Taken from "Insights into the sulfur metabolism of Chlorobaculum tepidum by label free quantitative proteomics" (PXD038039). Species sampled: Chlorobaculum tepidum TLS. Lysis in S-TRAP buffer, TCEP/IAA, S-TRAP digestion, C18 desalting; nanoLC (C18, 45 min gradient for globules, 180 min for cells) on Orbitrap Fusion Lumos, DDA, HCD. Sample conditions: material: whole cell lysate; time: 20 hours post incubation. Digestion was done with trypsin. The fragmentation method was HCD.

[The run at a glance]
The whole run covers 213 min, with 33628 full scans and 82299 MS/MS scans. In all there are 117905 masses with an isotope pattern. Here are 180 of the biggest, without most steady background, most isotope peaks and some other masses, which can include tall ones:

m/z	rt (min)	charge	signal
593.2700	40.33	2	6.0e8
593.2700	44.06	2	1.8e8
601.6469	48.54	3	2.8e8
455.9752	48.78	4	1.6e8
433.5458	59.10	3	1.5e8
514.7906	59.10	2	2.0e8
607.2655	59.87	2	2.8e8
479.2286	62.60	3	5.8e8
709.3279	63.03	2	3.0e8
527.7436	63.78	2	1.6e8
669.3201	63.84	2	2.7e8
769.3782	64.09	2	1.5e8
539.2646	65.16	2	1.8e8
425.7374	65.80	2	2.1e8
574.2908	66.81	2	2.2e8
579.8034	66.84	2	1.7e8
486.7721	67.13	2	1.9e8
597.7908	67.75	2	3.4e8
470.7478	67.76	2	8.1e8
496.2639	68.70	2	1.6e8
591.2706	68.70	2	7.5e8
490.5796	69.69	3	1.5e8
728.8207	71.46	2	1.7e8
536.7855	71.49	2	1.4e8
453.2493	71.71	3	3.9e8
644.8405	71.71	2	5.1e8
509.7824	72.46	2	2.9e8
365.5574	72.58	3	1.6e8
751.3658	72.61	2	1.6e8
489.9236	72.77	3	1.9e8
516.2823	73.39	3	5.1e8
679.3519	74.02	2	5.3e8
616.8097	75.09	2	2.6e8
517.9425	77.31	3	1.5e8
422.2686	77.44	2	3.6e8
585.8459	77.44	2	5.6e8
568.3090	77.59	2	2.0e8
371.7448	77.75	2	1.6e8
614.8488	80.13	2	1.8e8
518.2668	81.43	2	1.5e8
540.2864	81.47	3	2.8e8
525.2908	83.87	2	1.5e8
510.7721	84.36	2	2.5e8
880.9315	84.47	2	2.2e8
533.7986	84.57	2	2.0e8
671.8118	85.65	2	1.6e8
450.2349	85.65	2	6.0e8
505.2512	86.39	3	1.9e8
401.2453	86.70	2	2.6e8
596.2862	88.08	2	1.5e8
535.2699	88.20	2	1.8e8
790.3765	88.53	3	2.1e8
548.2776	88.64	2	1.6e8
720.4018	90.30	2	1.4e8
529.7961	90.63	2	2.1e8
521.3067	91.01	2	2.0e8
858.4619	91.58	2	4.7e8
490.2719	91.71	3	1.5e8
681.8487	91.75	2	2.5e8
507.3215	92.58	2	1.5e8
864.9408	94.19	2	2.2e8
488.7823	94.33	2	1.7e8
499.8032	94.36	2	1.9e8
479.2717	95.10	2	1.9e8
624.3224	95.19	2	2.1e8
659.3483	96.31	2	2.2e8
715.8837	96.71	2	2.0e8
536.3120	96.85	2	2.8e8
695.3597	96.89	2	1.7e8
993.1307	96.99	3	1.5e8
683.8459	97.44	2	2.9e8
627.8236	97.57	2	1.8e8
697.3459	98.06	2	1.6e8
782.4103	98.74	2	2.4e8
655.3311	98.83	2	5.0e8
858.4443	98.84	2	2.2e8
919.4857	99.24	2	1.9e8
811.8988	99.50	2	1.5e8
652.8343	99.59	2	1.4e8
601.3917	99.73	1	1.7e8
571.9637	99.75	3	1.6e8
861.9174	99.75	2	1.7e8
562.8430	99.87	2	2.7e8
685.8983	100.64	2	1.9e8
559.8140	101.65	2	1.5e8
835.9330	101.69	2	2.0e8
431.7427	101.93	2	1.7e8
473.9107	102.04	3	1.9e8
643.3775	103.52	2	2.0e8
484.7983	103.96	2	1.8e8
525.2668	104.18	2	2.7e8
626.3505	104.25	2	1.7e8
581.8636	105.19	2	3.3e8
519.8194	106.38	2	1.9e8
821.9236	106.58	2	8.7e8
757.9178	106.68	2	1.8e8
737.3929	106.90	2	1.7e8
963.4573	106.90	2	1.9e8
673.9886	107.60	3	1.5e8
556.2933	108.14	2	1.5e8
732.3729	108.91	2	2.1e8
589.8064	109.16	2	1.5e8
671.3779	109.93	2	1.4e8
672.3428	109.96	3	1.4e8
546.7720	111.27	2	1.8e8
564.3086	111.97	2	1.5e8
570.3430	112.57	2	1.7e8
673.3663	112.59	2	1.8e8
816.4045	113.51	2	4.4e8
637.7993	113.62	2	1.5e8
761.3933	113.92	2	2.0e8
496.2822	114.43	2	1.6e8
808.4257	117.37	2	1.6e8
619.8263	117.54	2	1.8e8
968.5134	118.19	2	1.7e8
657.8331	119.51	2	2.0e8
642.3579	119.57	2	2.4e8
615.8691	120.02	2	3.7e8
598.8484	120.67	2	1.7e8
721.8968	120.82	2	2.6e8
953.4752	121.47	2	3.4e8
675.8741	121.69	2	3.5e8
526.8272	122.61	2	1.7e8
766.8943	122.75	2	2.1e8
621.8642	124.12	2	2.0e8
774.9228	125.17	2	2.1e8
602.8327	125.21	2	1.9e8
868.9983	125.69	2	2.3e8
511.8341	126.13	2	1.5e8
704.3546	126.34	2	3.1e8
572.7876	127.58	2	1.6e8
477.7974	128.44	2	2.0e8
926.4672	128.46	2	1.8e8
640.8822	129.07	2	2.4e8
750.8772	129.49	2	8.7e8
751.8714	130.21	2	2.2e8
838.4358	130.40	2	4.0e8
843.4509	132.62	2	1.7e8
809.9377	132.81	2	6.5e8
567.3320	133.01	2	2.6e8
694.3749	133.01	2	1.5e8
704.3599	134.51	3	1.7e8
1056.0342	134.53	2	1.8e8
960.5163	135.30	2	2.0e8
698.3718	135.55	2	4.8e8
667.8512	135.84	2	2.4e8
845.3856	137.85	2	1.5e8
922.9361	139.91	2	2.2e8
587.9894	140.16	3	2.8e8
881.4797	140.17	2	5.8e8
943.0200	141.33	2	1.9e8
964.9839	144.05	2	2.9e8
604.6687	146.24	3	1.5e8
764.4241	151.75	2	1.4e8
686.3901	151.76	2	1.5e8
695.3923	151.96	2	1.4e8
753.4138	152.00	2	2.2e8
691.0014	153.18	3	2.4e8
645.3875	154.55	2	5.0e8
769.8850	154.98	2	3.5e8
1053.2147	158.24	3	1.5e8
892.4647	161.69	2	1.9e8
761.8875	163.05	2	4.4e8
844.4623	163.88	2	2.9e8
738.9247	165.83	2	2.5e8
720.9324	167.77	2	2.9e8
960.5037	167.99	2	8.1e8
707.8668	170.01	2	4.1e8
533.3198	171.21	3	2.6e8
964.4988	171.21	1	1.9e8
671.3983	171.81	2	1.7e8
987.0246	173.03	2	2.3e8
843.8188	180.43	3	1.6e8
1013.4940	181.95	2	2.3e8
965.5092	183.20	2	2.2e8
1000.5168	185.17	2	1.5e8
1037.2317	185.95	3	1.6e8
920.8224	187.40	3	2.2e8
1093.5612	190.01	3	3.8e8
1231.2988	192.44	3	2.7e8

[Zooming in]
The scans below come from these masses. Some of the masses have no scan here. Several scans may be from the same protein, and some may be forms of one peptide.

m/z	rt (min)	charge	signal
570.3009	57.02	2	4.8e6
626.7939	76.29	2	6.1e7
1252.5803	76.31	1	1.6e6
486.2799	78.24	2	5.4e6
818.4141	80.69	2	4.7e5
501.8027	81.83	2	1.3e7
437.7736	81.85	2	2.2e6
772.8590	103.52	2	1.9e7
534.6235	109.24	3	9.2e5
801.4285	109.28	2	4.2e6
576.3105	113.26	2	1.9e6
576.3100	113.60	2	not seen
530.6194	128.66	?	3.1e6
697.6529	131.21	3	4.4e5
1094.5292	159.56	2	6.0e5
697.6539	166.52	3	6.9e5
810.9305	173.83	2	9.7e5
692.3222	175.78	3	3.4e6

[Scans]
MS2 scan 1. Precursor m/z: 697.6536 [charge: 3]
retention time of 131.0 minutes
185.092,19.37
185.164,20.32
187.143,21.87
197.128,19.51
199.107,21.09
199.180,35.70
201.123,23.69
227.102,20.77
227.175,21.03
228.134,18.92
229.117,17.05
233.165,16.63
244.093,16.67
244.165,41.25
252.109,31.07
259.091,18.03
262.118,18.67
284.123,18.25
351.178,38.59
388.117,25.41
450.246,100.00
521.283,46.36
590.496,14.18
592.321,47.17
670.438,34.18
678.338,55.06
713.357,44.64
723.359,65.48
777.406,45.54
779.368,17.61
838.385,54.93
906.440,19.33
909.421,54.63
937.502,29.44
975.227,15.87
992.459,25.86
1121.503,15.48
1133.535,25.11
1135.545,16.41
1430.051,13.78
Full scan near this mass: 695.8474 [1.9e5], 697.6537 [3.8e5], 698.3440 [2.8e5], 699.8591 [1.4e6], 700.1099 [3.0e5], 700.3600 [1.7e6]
Proposed peptide: HNVVPMVEEM[+15.9949]ADMAFQAR [0.99]
From: Deoxyhypusine synthase-like protein (CT0011, Q8KGF7)
What each peak is:
* 521.283 = y4
* 592.321 = y5 +A
* 723.359 = y6 +M
* 838.385 = y7 +D
* 909.421 = y8 +A
* 252.109 = b2 +HN
* 351.178 = b3 +V
* 450.246 = b4 +V
* 678.338 = b6 +PM
* 777.406 = b7 +V
* 906.440 = b8 +E
* 992.459 = y9-64
* 1121.503 = y10-64
* 197.128 = int. VP
* 201.123 = int. VE-28
* 229.117 = int. VE
* 259.091 = int. EE

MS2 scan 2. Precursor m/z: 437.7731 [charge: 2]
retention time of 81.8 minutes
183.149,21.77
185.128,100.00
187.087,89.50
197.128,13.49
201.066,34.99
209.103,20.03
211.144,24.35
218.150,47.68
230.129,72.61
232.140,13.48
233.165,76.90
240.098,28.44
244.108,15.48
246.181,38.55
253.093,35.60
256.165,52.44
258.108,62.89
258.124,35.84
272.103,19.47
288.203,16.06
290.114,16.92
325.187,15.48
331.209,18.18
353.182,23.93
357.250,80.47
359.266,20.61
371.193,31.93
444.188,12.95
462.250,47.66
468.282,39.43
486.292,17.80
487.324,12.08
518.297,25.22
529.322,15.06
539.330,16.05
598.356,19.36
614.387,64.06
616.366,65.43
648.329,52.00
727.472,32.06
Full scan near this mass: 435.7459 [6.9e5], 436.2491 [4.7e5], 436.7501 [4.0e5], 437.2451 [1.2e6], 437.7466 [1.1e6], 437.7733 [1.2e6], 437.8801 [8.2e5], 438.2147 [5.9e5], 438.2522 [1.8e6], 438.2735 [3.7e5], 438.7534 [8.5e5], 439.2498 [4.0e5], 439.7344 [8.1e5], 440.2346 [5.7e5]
Proposed peptide: FLKEPIK [0.98]
From: Deoxyhypusine synthase-like protein (CT0011, Q8KGF7)
What each peak is:
* 357.250 = y3 +PIK
* 486.292 = y4 +E
* 614.387 = y5 +K
* 727.472 = y6 +L
* 518.297 = b4
* 468.282 = y4-18
* 233.165 = a2

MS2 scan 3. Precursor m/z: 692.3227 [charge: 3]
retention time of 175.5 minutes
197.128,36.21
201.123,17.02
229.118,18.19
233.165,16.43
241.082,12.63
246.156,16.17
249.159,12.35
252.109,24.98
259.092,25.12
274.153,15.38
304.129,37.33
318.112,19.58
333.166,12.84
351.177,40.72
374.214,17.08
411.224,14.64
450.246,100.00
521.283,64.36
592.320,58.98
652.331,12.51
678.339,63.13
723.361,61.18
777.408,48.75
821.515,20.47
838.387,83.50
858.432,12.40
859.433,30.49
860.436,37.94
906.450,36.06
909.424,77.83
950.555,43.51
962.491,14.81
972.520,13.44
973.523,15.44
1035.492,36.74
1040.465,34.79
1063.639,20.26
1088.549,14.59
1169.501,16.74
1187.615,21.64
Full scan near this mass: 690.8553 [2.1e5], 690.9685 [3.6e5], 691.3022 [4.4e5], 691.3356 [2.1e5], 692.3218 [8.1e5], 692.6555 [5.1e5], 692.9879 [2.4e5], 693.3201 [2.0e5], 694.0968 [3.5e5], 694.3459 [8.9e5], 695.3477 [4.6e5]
Compared with scan 1, the neutral mass is about 15.99 Da lighter. Recurring here: scan 1's b6, b7, b8, y4, y5, y6, y7 and y8.
Proposed peptide: HNVVPMVEEMADMAFQAR [0.99]
From: Deoxyhypusine synthase-like protein (CT0011, Q8KGF7)
What each peak is:
* 246.156 = y2 +AR
* 374.214 = y3 +Q
* 521.283 = y4 +F
* 592.320 = y5 +A
* 723.361 = y6 +M
* 838.387 = y7 +D
* 909.424 = y8 +A
* 1040.465 = y9 +M
* 1169.501 = y10 +E
* 252.109 = b2 +HN
* 351.177 = b3 +V
* 450.246 = b4 +V
* 274.153 = b5^2+ +P
* 678.339 = b6 +M
* 777.408 = b7 +V
* 906.450 = b8 +E
* 1035.492 = b9 +E
* 333.166 = b3-18
* 197.128 = int. VP
* 201.123 = int. VE-28
* 229.118 = int. VE
* 241.082 = int. EE-18
* 259.092 = int. EE
* 318.112 = int. MAD

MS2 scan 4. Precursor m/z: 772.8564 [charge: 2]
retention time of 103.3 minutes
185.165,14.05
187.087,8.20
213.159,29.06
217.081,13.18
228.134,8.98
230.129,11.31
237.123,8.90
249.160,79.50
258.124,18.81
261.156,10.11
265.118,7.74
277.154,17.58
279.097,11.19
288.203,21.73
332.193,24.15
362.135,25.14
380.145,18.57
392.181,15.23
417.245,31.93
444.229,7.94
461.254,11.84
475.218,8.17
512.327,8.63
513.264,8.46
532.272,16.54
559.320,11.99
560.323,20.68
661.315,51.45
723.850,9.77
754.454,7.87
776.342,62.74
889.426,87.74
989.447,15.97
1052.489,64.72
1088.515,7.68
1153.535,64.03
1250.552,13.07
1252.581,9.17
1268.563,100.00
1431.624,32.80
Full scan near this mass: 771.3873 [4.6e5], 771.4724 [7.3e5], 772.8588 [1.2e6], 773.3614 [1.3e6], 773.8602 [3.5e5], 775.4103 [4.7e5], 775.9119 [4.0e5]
Proposed peptide: IYDTYIDEDELR [0.99]
From: Deoxyhypusine synthase-like protein (CT0011, Q8KGF7)
What each peak is:
* 288.203 = y2 +LR
* 417.245 = y3 +E
* 532.272 = y4 +D
* 661.315 = y5 +E
* 776.342 = y6 +D
* 889.426 = y7 +I
* 1052.489 = y8 +Y
* 1153.535 = y9 +T
* 1268.563 = y10 +D
* 1431.624 = y11 +Y
* 277.154 = b2 +IY
* 392.181 = b3 +D
* 1250.552 = y10-18
* 475.218 = b4-18
* 249.160 = a2
* 217.081 = int. DT
* 237.123 = int. TY-28
* 265.118 = int. TY
* 279.097 = int. YD
* 362.135 = int. YDT-18
* 380.145 = int. YDT

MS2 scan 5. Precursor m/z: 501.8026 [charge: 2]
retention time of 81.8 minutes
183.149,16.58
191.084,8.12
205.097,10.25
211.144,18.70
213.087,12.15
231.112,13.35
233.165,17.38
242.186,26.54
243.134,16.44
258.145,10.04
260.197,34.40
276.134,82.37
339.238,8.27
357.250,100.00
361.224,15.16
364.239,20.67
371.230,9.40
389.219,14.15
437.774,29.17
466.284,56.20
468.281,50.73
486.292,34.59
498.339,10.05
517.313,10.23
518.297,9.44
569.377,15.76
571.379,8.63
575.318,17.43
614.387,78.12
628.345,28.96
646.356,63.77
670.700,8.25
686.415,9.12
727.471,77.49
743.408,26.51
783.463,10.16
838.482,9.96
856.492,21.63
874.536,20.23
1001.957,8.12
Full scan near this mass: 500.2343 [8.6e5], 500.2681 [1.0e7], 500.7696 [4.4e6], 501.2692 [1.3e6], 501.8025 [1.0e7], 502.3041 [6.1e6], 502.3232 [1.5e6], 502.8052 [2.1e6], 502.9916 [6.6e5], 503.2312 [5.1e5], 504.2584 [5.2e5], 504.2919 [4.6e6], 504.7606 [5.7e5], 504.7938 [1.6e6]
Relative to scan 2, the neutral mass is about 128.06 Da heavier. The two peak together, so the shorter may have broken off the longer in the ion source. Shared peaks include scan 2's y3, y4, y5 and y6. Shifted by that mass: that scan's b4 to 646.356 (b6 here).
Proposed peptide: AGFLKEPIK [0.99]
From: Deoxyhypusine synthase-like protein (CT0011, Q8KGF7)
What each peak is:
* 260.197 = y2 +IK
* 357.250 = y3 +P
* 486.292 = y4 +E
* 614.387 = y5 +K
* 727.471 = y6 +L
* 364.239 = y6^2+
* 874.536 = y7 +F
* 437.774 = y7^2+
* 466.284 = y8^2+ +G
* 276.134 = b3 +AGF
* 389.219 = b4 +L
* 517.313 = b5 +K
* 646.356 = b6 +E
* 743.408 = b7 +P
* 856.492 = b8 +I
* 242.186 = y2-18
* 339.238 = y3-18
* 468.281 = y4-18
* 628.345 = b6-18
* 838.482 = b8-18
* 361.224 = a4
* 183.149 = int. PI-28
* 205.097 = int. GF
* 211.144 = int. PI
* 258.145 = int. KE
* 371.230 = int. LKE
* 518.297 = int. FLKE

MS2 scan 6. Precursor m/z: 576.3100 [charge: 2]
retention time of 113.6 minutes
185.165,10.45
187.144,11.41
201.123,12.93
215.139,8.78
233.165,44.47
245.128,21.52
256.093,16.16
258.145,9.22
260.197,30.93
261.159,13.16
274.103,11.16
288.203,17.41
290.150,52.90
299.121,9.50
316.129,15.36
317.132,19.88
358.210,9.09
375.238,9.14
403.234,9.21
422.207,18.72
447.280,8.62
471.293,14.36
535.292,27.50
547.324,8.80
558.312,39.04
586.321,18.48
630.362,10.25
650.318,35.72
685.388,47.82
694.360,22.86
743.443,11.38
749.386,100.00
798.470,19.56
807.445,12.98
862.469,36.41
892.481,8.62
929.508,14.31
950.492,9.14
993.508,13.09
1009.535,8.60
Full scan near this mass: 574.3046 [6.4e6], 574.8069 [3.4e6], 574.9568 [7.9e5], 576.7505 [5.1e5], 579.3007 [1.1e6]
Proposed peptide: AAFIVDLM[+15.9949]QK [0.99]
From: Deoxyhypusine synthase-like protein (CT0011, Q8KGF7)
What each peak is:
* 422.207 = y3 +M[+15.9949]QK
* 535.292 = y4 +L
* 650.318 = y5 +D
* 749.386 = y6 +V
* 862.469 = y7 +I
* 1009.535 = y8 +F
* 290.150 = b3 +AAF
* 403.234 = b4 +I
* 258.145 = y2-17
* 358.210 = y3-64
* 471.293 = y4-64
* 586.321 = y5-64
* 685.388 = y6-64
* 798.470 = y7-64
* 375.238 = a4
Probable co-eluting peptide: GTDAIM[+15.9949]WTIK [z=2] - y2 260.197, b3 274.103, y4 547.324, y5 694.360, y6 807.445, y8 993.508

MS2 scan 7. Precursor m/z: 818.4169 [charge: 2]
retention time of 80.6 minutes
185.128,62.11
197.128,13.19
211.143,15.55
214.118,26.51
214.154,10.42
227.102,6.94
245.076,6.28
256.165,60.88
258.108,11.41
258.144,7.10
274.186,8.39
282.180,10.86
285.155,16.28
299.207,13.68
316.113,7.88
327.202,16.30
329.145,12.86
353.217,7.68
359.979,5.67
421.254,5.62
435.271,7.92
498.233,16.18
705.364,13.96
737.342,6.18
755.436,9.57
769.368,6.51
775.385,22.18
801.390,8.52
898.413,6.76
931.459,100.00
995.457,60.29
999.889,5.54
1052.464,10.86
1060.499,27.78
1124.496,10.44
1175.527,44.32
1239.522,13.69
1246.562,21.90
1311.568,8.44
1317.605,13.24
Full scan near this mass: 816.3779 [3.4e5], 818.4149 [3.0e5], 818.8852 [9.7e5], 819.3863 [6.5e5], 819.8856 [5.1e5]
Proposed peptide: unknown
Several fragments fit a peptide of similar m/z: LAAAADEPESM[+15.9949]NFVR [z=2] - b2 185.128, b3 256.165, y2 274.186, b4 327.202, y3 421.254, y6 769.368, y7 898.413, y8 995.457

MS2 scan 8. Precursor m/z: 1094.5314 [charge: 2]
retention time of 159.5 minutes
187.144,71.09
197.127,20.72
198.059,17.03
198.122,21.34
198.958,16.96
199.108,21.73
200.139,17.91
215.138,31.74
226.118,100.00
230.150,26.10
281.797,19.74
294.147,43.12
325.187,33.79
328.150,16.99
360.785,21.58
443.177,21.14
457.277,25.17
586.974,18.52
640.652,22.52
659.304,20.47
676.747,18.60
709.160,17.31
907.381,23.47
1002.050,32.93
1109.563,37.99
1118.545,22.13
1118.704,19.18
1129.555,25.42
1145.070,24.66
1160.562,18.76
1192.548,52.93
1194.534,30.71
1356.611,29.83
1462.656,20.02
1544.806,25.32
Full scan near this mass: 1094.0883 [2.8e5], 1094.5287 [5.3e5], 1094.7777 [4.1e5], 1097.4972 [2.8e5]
Proposed peptide: no peptide assigned

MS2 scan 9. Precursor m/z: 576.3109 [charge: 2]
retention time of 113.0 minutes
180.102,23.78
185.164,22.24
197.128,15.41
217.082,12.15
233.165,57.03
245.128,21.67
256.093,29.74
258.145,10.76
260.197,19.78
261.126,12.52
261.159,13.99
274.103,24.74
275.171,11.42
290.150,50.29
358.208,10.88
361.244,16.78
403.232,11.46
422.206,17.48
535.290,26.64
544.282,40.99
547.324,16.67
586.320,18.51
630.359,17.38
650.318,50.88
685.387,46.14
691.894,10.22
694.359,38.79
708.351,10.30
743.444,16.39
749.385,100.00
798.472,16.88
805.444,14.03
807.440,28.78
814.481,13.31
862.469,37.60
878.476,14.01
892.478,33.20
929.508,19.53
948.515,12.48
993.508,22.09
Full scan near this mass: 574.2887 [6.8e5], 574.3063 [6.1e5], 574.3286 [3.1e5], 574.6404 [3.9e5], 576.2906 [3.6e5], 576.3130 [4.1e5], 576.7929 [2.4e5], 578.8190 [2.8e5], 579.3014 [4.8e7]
Same precursor as scan 6. Recurring here: that scan's b3, b4, y3, y4, y5, y6 and y7.
Proposed peptide: AAFIVDLM[+15.9949]QK [0.99]
From: Deoxyhypusine synthase-like protein (CT0011, Q8KGF7)
What each peak is:
* 275.171 = y2 +QK
* 422.206 = y3 +M[+15.9949]
* 535.290 = y4 +L
* 650.318 = y5 +D
* 749.385 = y6 +V
* 862.469 = y7 +I
* 290.150 = b3 +AAF
* 403.232 = b4 +I
* 258.145 = y2-17
* 358.208 = y3-64
* 586.320 = y5-64
* 685.387 = y6-64
* 798.472 = y7-64
Probable co-eluting peptide: GTDAIM[+15.9949]WTIK [z=2] - y2 260.197, b3 274.103, y3 361.244, y4 547.324, y5 694.359, y6 807.440, y7 878.476, y8 993.508

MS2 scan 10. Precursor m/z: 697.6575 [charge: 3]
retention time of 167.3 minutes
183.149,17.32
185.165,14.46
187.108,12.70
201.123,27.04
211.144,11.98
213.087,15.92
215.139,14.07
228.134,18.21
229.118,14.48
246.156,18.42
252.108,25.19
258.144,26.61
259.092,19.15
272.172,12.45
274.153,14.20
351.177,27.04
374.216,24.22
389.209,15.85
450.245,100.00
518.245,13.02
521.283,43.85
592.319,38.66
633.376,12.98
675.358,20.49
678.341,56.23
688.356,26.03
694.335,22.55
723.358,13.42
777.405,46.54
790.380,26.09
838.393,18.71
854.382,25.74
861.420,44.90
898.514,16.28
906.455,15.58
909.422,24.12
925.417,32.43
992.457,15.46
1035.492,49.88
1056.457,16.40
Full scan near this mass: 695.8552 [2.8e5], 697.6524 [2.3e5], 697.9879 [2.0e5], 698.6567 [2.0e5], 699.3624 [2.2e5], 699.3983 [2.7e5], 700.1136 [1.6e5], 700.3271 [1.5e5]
The same precursor as scan 1, but 36 min later. The peaks in common include that scan's b6, b7, b8, y4, y5, y6, y7 and y8.
Proposed peptide: HNVVPMVEEM[+15.9949]ADMAFQAR [0.80]; alternatively HNVVPMVEEMADM[+15.9949]AFQAR [0.05]
Same sequence; the site is what is uncertain.
From: Deoxyhypusine synthase-like protein (CT0011, Q8KGF7)
What each peak is, assuming the first:
* 246.156 = y2 +AR
* 374.216 = y3 +Q
* 521.283 = y4 +F
* 592.319 = y5 +A
* 723.358 = y6 +M
* 838.393 = y7 +D
* 909.422 = y8 +A
* 1056.457 = y9 +M[+15.9949]
* 252.108 = b2 +HN
* 351.177 = b3 +V
* 450.245 = b4 +V
* 274.153 = b5^2+ +P
* 678.341 = b6 +M
* 777.405 = b7 +V
* 389.209 = b7^2+
* 906.455 = b8 +E
* 1035.492 = b9 +E
* 518.245 = b9^2+
* 992.457 = y9-64
* 201.123 = int. VE-28
* 229.118 = int. VE
* 259.092 = int. EE

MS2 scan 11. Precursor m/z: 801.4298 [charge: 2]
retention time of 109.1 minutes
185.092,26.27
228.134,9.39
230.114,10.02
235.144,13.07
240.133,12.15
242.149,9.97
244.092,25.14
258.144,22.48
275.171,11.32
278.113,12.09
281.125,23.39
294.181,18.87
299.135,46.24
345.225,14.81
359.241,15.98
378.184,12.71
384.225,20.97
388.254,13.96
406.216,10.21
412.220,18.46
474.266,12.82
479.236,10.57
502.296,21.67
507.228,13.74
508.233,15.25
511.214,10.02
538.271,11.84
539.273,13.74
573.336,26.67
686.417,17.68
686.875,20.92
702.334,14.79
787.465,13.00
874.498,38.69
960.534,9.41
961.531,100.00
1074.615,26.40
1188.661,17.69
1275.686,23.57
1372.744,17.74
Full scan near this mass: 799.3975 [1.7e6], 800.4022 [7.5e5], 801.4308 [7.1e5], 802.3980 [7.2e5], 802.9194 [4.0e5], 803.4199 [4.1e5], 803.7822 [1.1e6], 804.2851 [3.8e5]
Proposed peptide: SAAPSNLSSTLANLQK [0.99]
From: TonB C-terminal domain-containing protein (CT0635, Q8KEQ1)
What each peak is:
* 275.171 = y2 +QK
* 388.254 = y3 +L
* 502.296 = y4 +N
* 573.336 = y5 +A
* 686.417 = y6 +L
* 787.465 = y7 +T
* 874.498 = y8 +S
* 961.531 = y9 +S
* 1074.615 = y10 +L
* 1188.661 = y11 +N
* 1275.686 = y12 +S
* 1372.744 = y13 +P
* 686.875 = y13^2+
* 230.114 = b3 +SAA
* 258.144 = y2-17
* 511.214 = b6-17
* 185.092 = int. PS
* 228.134 = int. NL
* 240.133 = int. AAP
* 242.149 = int. LQ
* 281.125 = int. PSN-18
* 299.135 = int. PSN
* 412.220 = int. PSNL

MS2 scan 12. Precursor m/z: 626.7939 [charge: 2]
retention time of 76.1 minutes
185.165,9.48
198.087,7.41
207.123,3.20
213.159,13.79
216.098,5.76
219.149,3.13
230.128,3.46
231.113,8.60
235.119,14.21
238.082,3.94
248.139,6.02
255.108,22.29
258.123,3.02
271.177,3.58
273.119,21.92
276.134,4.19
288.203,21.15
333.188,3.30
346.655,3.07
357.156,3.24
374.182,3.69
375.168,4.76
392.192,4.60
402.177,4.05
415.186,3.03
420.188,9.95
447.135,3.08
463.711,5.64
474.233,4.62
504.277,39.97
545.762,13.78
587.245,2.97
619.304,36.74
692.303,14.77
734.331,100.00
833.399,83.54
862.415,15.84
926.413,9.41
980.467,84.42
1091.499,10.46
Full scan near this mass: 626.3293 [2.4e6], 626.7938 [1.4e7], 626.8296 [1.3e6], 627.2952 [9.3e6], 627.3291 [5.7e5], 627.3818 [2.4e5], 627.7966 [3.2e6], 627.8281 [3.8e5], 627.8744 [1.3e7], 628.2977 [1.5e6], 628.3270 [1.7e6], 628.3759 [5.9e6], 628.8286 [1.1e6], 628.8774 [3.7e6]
Proposed peptide: GSQFVDDSELR [0.99]
From: Deoxyhypusine synthase-like protein (CT0011, Q8KGF7)
What each peak is:
* 288.203 = y2 +LR
* 504.277 = y4 +SE
* 619.304 = y5 +D
* 734.331 = y6 +D
* 833.399 = y7 +V
* 980.467 = y8 +F
* 273.119 = b3 +GSQ
* 420.188 = b4 +F
* 271.177 = y2-17
* 1091.499 = y9-17
* 545.762 = y9-18^2+
* 255.108 = b3-18
* 402.177 = b4-18
* 392.192 = a4
* 198.087 = int. SQ-18
* 216.098 = int. SQ
* 248.139 = int. QF-28
* 276.134 = int. QF
* 447.135 = int. DDSE

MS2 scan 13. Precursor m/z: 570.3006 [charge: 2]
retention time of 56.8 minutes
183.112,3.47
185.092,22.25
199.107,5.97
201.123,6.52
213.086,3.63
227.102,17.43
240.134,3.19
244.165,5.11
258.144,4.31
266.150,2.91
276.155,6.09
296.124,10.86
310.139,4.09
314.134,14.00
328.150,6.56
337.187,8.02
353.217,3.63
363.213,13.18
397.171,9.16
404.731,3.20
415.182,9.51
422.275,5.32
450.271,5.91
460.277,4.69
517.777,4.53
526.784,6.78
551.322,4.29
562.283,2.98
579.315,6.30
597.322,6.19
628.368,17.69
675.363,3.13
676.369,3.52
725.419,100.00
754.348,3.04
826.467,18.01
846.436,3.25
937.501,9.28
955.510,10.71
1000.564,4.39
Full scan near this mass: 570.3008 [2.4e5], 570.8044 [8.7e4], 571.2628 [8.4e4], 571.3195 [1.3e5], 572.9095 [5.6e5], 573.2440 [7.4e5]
Proposed peptide: SPETPPAAIEK [0.99]
From: TonB C-terminal domain-containing protein (CT0635, Q8KEQ1)
What each peak is:
* 276.155 = y2 +EK
* 460.277 = y4 +AI
* 628.368 = y6 +PA
* 725.419 = y7 +P
* 363.213 = y7^2+
* 826.467 = y8 +T
* 955.510 = y9 +E
* 526.784 = y10^2+ +P
* 185.092 = b2 +SP
* 314.134 = b3 +E
* 415.182 = b4 +T
* 258.144 = y2-18
* 404.731 = y8-18^2+
* 937.501 = y9-18
* 517.777 = y10-18^2+
* 296.124 = b3-18
* 397.171 = b4-18
* 846.436 = b9-18
* 199.107 = int. TP
* 227.102 = int. PE
* 240.134 = int. PAA
* 266.150 = int. PPA
* 310.139 = int. PET-18
* 328.150 = int. PET
* 337.187 = int. PPAA
* 353.217 = int. PAAI
* 450.271 = int. PPAAI
* 579.315 = int. PPAAIE

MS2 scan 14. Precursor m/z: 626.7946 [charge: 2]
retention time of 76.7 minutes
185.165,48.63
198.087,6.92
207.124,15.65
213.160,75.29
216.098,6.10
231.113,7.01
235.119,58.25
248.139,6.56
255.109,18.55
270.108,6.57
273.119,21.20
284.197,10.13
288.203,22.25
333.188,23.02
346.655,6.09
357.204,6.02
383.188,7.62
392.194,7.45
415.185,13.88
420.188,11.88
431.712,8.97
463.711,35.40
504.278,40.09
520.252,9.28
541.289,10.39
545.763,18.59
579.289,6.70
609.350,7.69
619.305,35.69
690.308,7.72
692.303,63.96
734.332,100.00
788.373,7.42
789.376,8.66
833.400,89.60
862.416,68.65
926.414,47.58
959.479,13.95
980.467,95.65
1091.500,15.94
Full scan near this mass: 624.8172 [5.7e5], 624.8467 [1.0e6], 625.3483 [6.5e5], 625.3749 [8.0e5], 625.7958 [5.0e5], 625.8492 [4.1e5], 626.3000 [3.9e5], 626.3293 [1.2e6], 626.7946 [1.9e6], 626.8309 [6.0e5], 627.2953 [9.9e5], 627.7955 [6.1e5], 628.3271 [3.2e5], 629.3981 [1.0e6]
The same precursor as scan 12. Shared peaks include that scan's b3, b4, y2, y4, y5, y6, y7 and y8.
Proposed peptide: GSQFVDDSELR [0.99]
From: Deoxyhypusine synthase-like protein (CT0011, Q8KGF7)
What each peak is:
* 288.203 = y2 +LR
* 504.278 = y4 +SE
* 619.305 = y5 +D
* 734.332 = y6 +D
* 833.400 = y7 +V
* 980.467 = y8 +F
* 273.119 = b3 +GSQ
* 420.188 = b4 +F
* 1091.500 = y9-17
* 545.763 = y9-18^2+
* 255.109 = b3-18
* 392.194 = a4
* 198.087 = int. SQ-18
* 216.098 = int. SQ

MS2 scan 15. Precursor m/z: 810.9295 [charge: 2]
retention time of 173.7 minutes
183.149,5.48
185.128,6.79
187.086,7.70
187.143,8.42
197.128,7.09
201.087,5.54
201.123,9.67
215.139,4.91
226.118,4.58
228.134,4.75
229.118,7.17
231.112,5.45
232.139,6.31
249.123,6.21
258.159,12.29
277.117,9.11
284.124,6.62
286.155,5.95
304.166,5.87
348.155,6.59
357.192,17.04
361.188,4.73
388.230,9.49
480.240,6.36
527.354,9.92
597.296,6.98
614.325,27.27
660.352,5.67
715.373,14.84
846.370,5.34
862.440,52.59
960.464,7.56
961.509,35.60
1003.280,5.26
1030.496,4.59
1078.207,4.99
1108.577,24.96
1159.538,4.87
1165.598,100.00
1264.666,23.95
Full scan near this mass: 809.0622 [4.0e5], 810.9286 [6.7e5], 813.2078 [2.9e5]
Proposed peptide: GIWVGFVFTPEGVGR [0.99]
From: TonB C-terminal domain-containing protein (CT0635, Q8KEQ1)
What each peak is:
* 232.139 = y2 +GR
* 388.230 = y4 +GV
* 614.325 = y6 +PE
* 715.373 = y7 +T
* 862.440 = y8 +F
* 961.509 = y9 +V
* 1108.577 = y10 +F
* 1165.598 = y11 +G
* 1264.666 = y12 +V
* 357.192 = b3 +GIW
* 660.352 = b6 +VGF
* 597.296 = y6-17
* 231.112 = int. FT-18
* 249.123 = int. FT
* 258.159 = int. WV-28
* 284.124 = int. PEG
* 286.155 = int. WV
* 304.166 = int. VGF

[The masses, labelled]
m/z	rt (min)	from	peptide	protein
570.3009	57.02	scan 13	SPETPPAAIEK	TonB C-terminal domain-containing protein (Q8KEQ1)
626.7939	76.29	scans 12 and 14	GSQFVDDSELR	CT0011
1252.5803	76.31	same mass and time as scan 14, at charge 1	GSQFVDDSELR	CT0011
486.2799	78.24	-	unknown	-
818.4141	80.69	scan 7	unknown	-
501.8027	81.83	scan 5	AGFLKEPIK	CT0011
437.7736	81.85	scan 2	FLKEPIK	CT0011
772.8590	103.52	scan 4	IYDTYIDEDELR	CT0011
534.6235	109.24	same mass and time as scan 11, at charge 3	SAAPSNLSSTLANLQK	TonB C-terminal domain-containing protein (Q8KEQ1)
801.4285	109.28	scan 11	SAAPSNLSSTLANLQK	TonB C-terminal domain-containing protein (Q8KEQ1)
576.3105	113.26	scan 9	AAFIVDLM[+15.9949]QK	CT0011
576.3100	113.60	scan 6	AAFIVDLM[+15.9949]QK	CT0011
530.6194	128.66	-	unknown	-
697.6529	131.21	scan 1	HNVVPMVEEM[+15.9949]ADMAFQAR	CT0011
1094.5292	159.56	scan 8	unknown	-
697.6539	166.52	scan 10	HNVVPMVEEM[+15.9949]ADMAFQAR (site uncertain)	CT0011
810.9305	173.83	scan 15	GIWVGFVFTPEGVGR	TonB C-terminal domain-containing protein (Q8KEQ1)
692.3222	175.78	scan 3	HNVVPMVEEMADMAFQAR	CT0011

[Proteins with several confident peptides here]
- Scans 1, 2, 3, 4, 5, 6, 9, 10, 12 and 14: 6 peptides of Deoxyhypusine synthase-like protein (CT0011, Q8KGF7). These scans cover residues 9-17, 24-41, 46-55, 113-123 and 130-141 of its 350 residues.
- Scans 11, 13 and 15: 3 peptides of TonB C-terminal domain-containing protein (CT0635, Q8KEQ1). These scans cover residues 68-78, 201-216 and 328-342 of its 342 residues.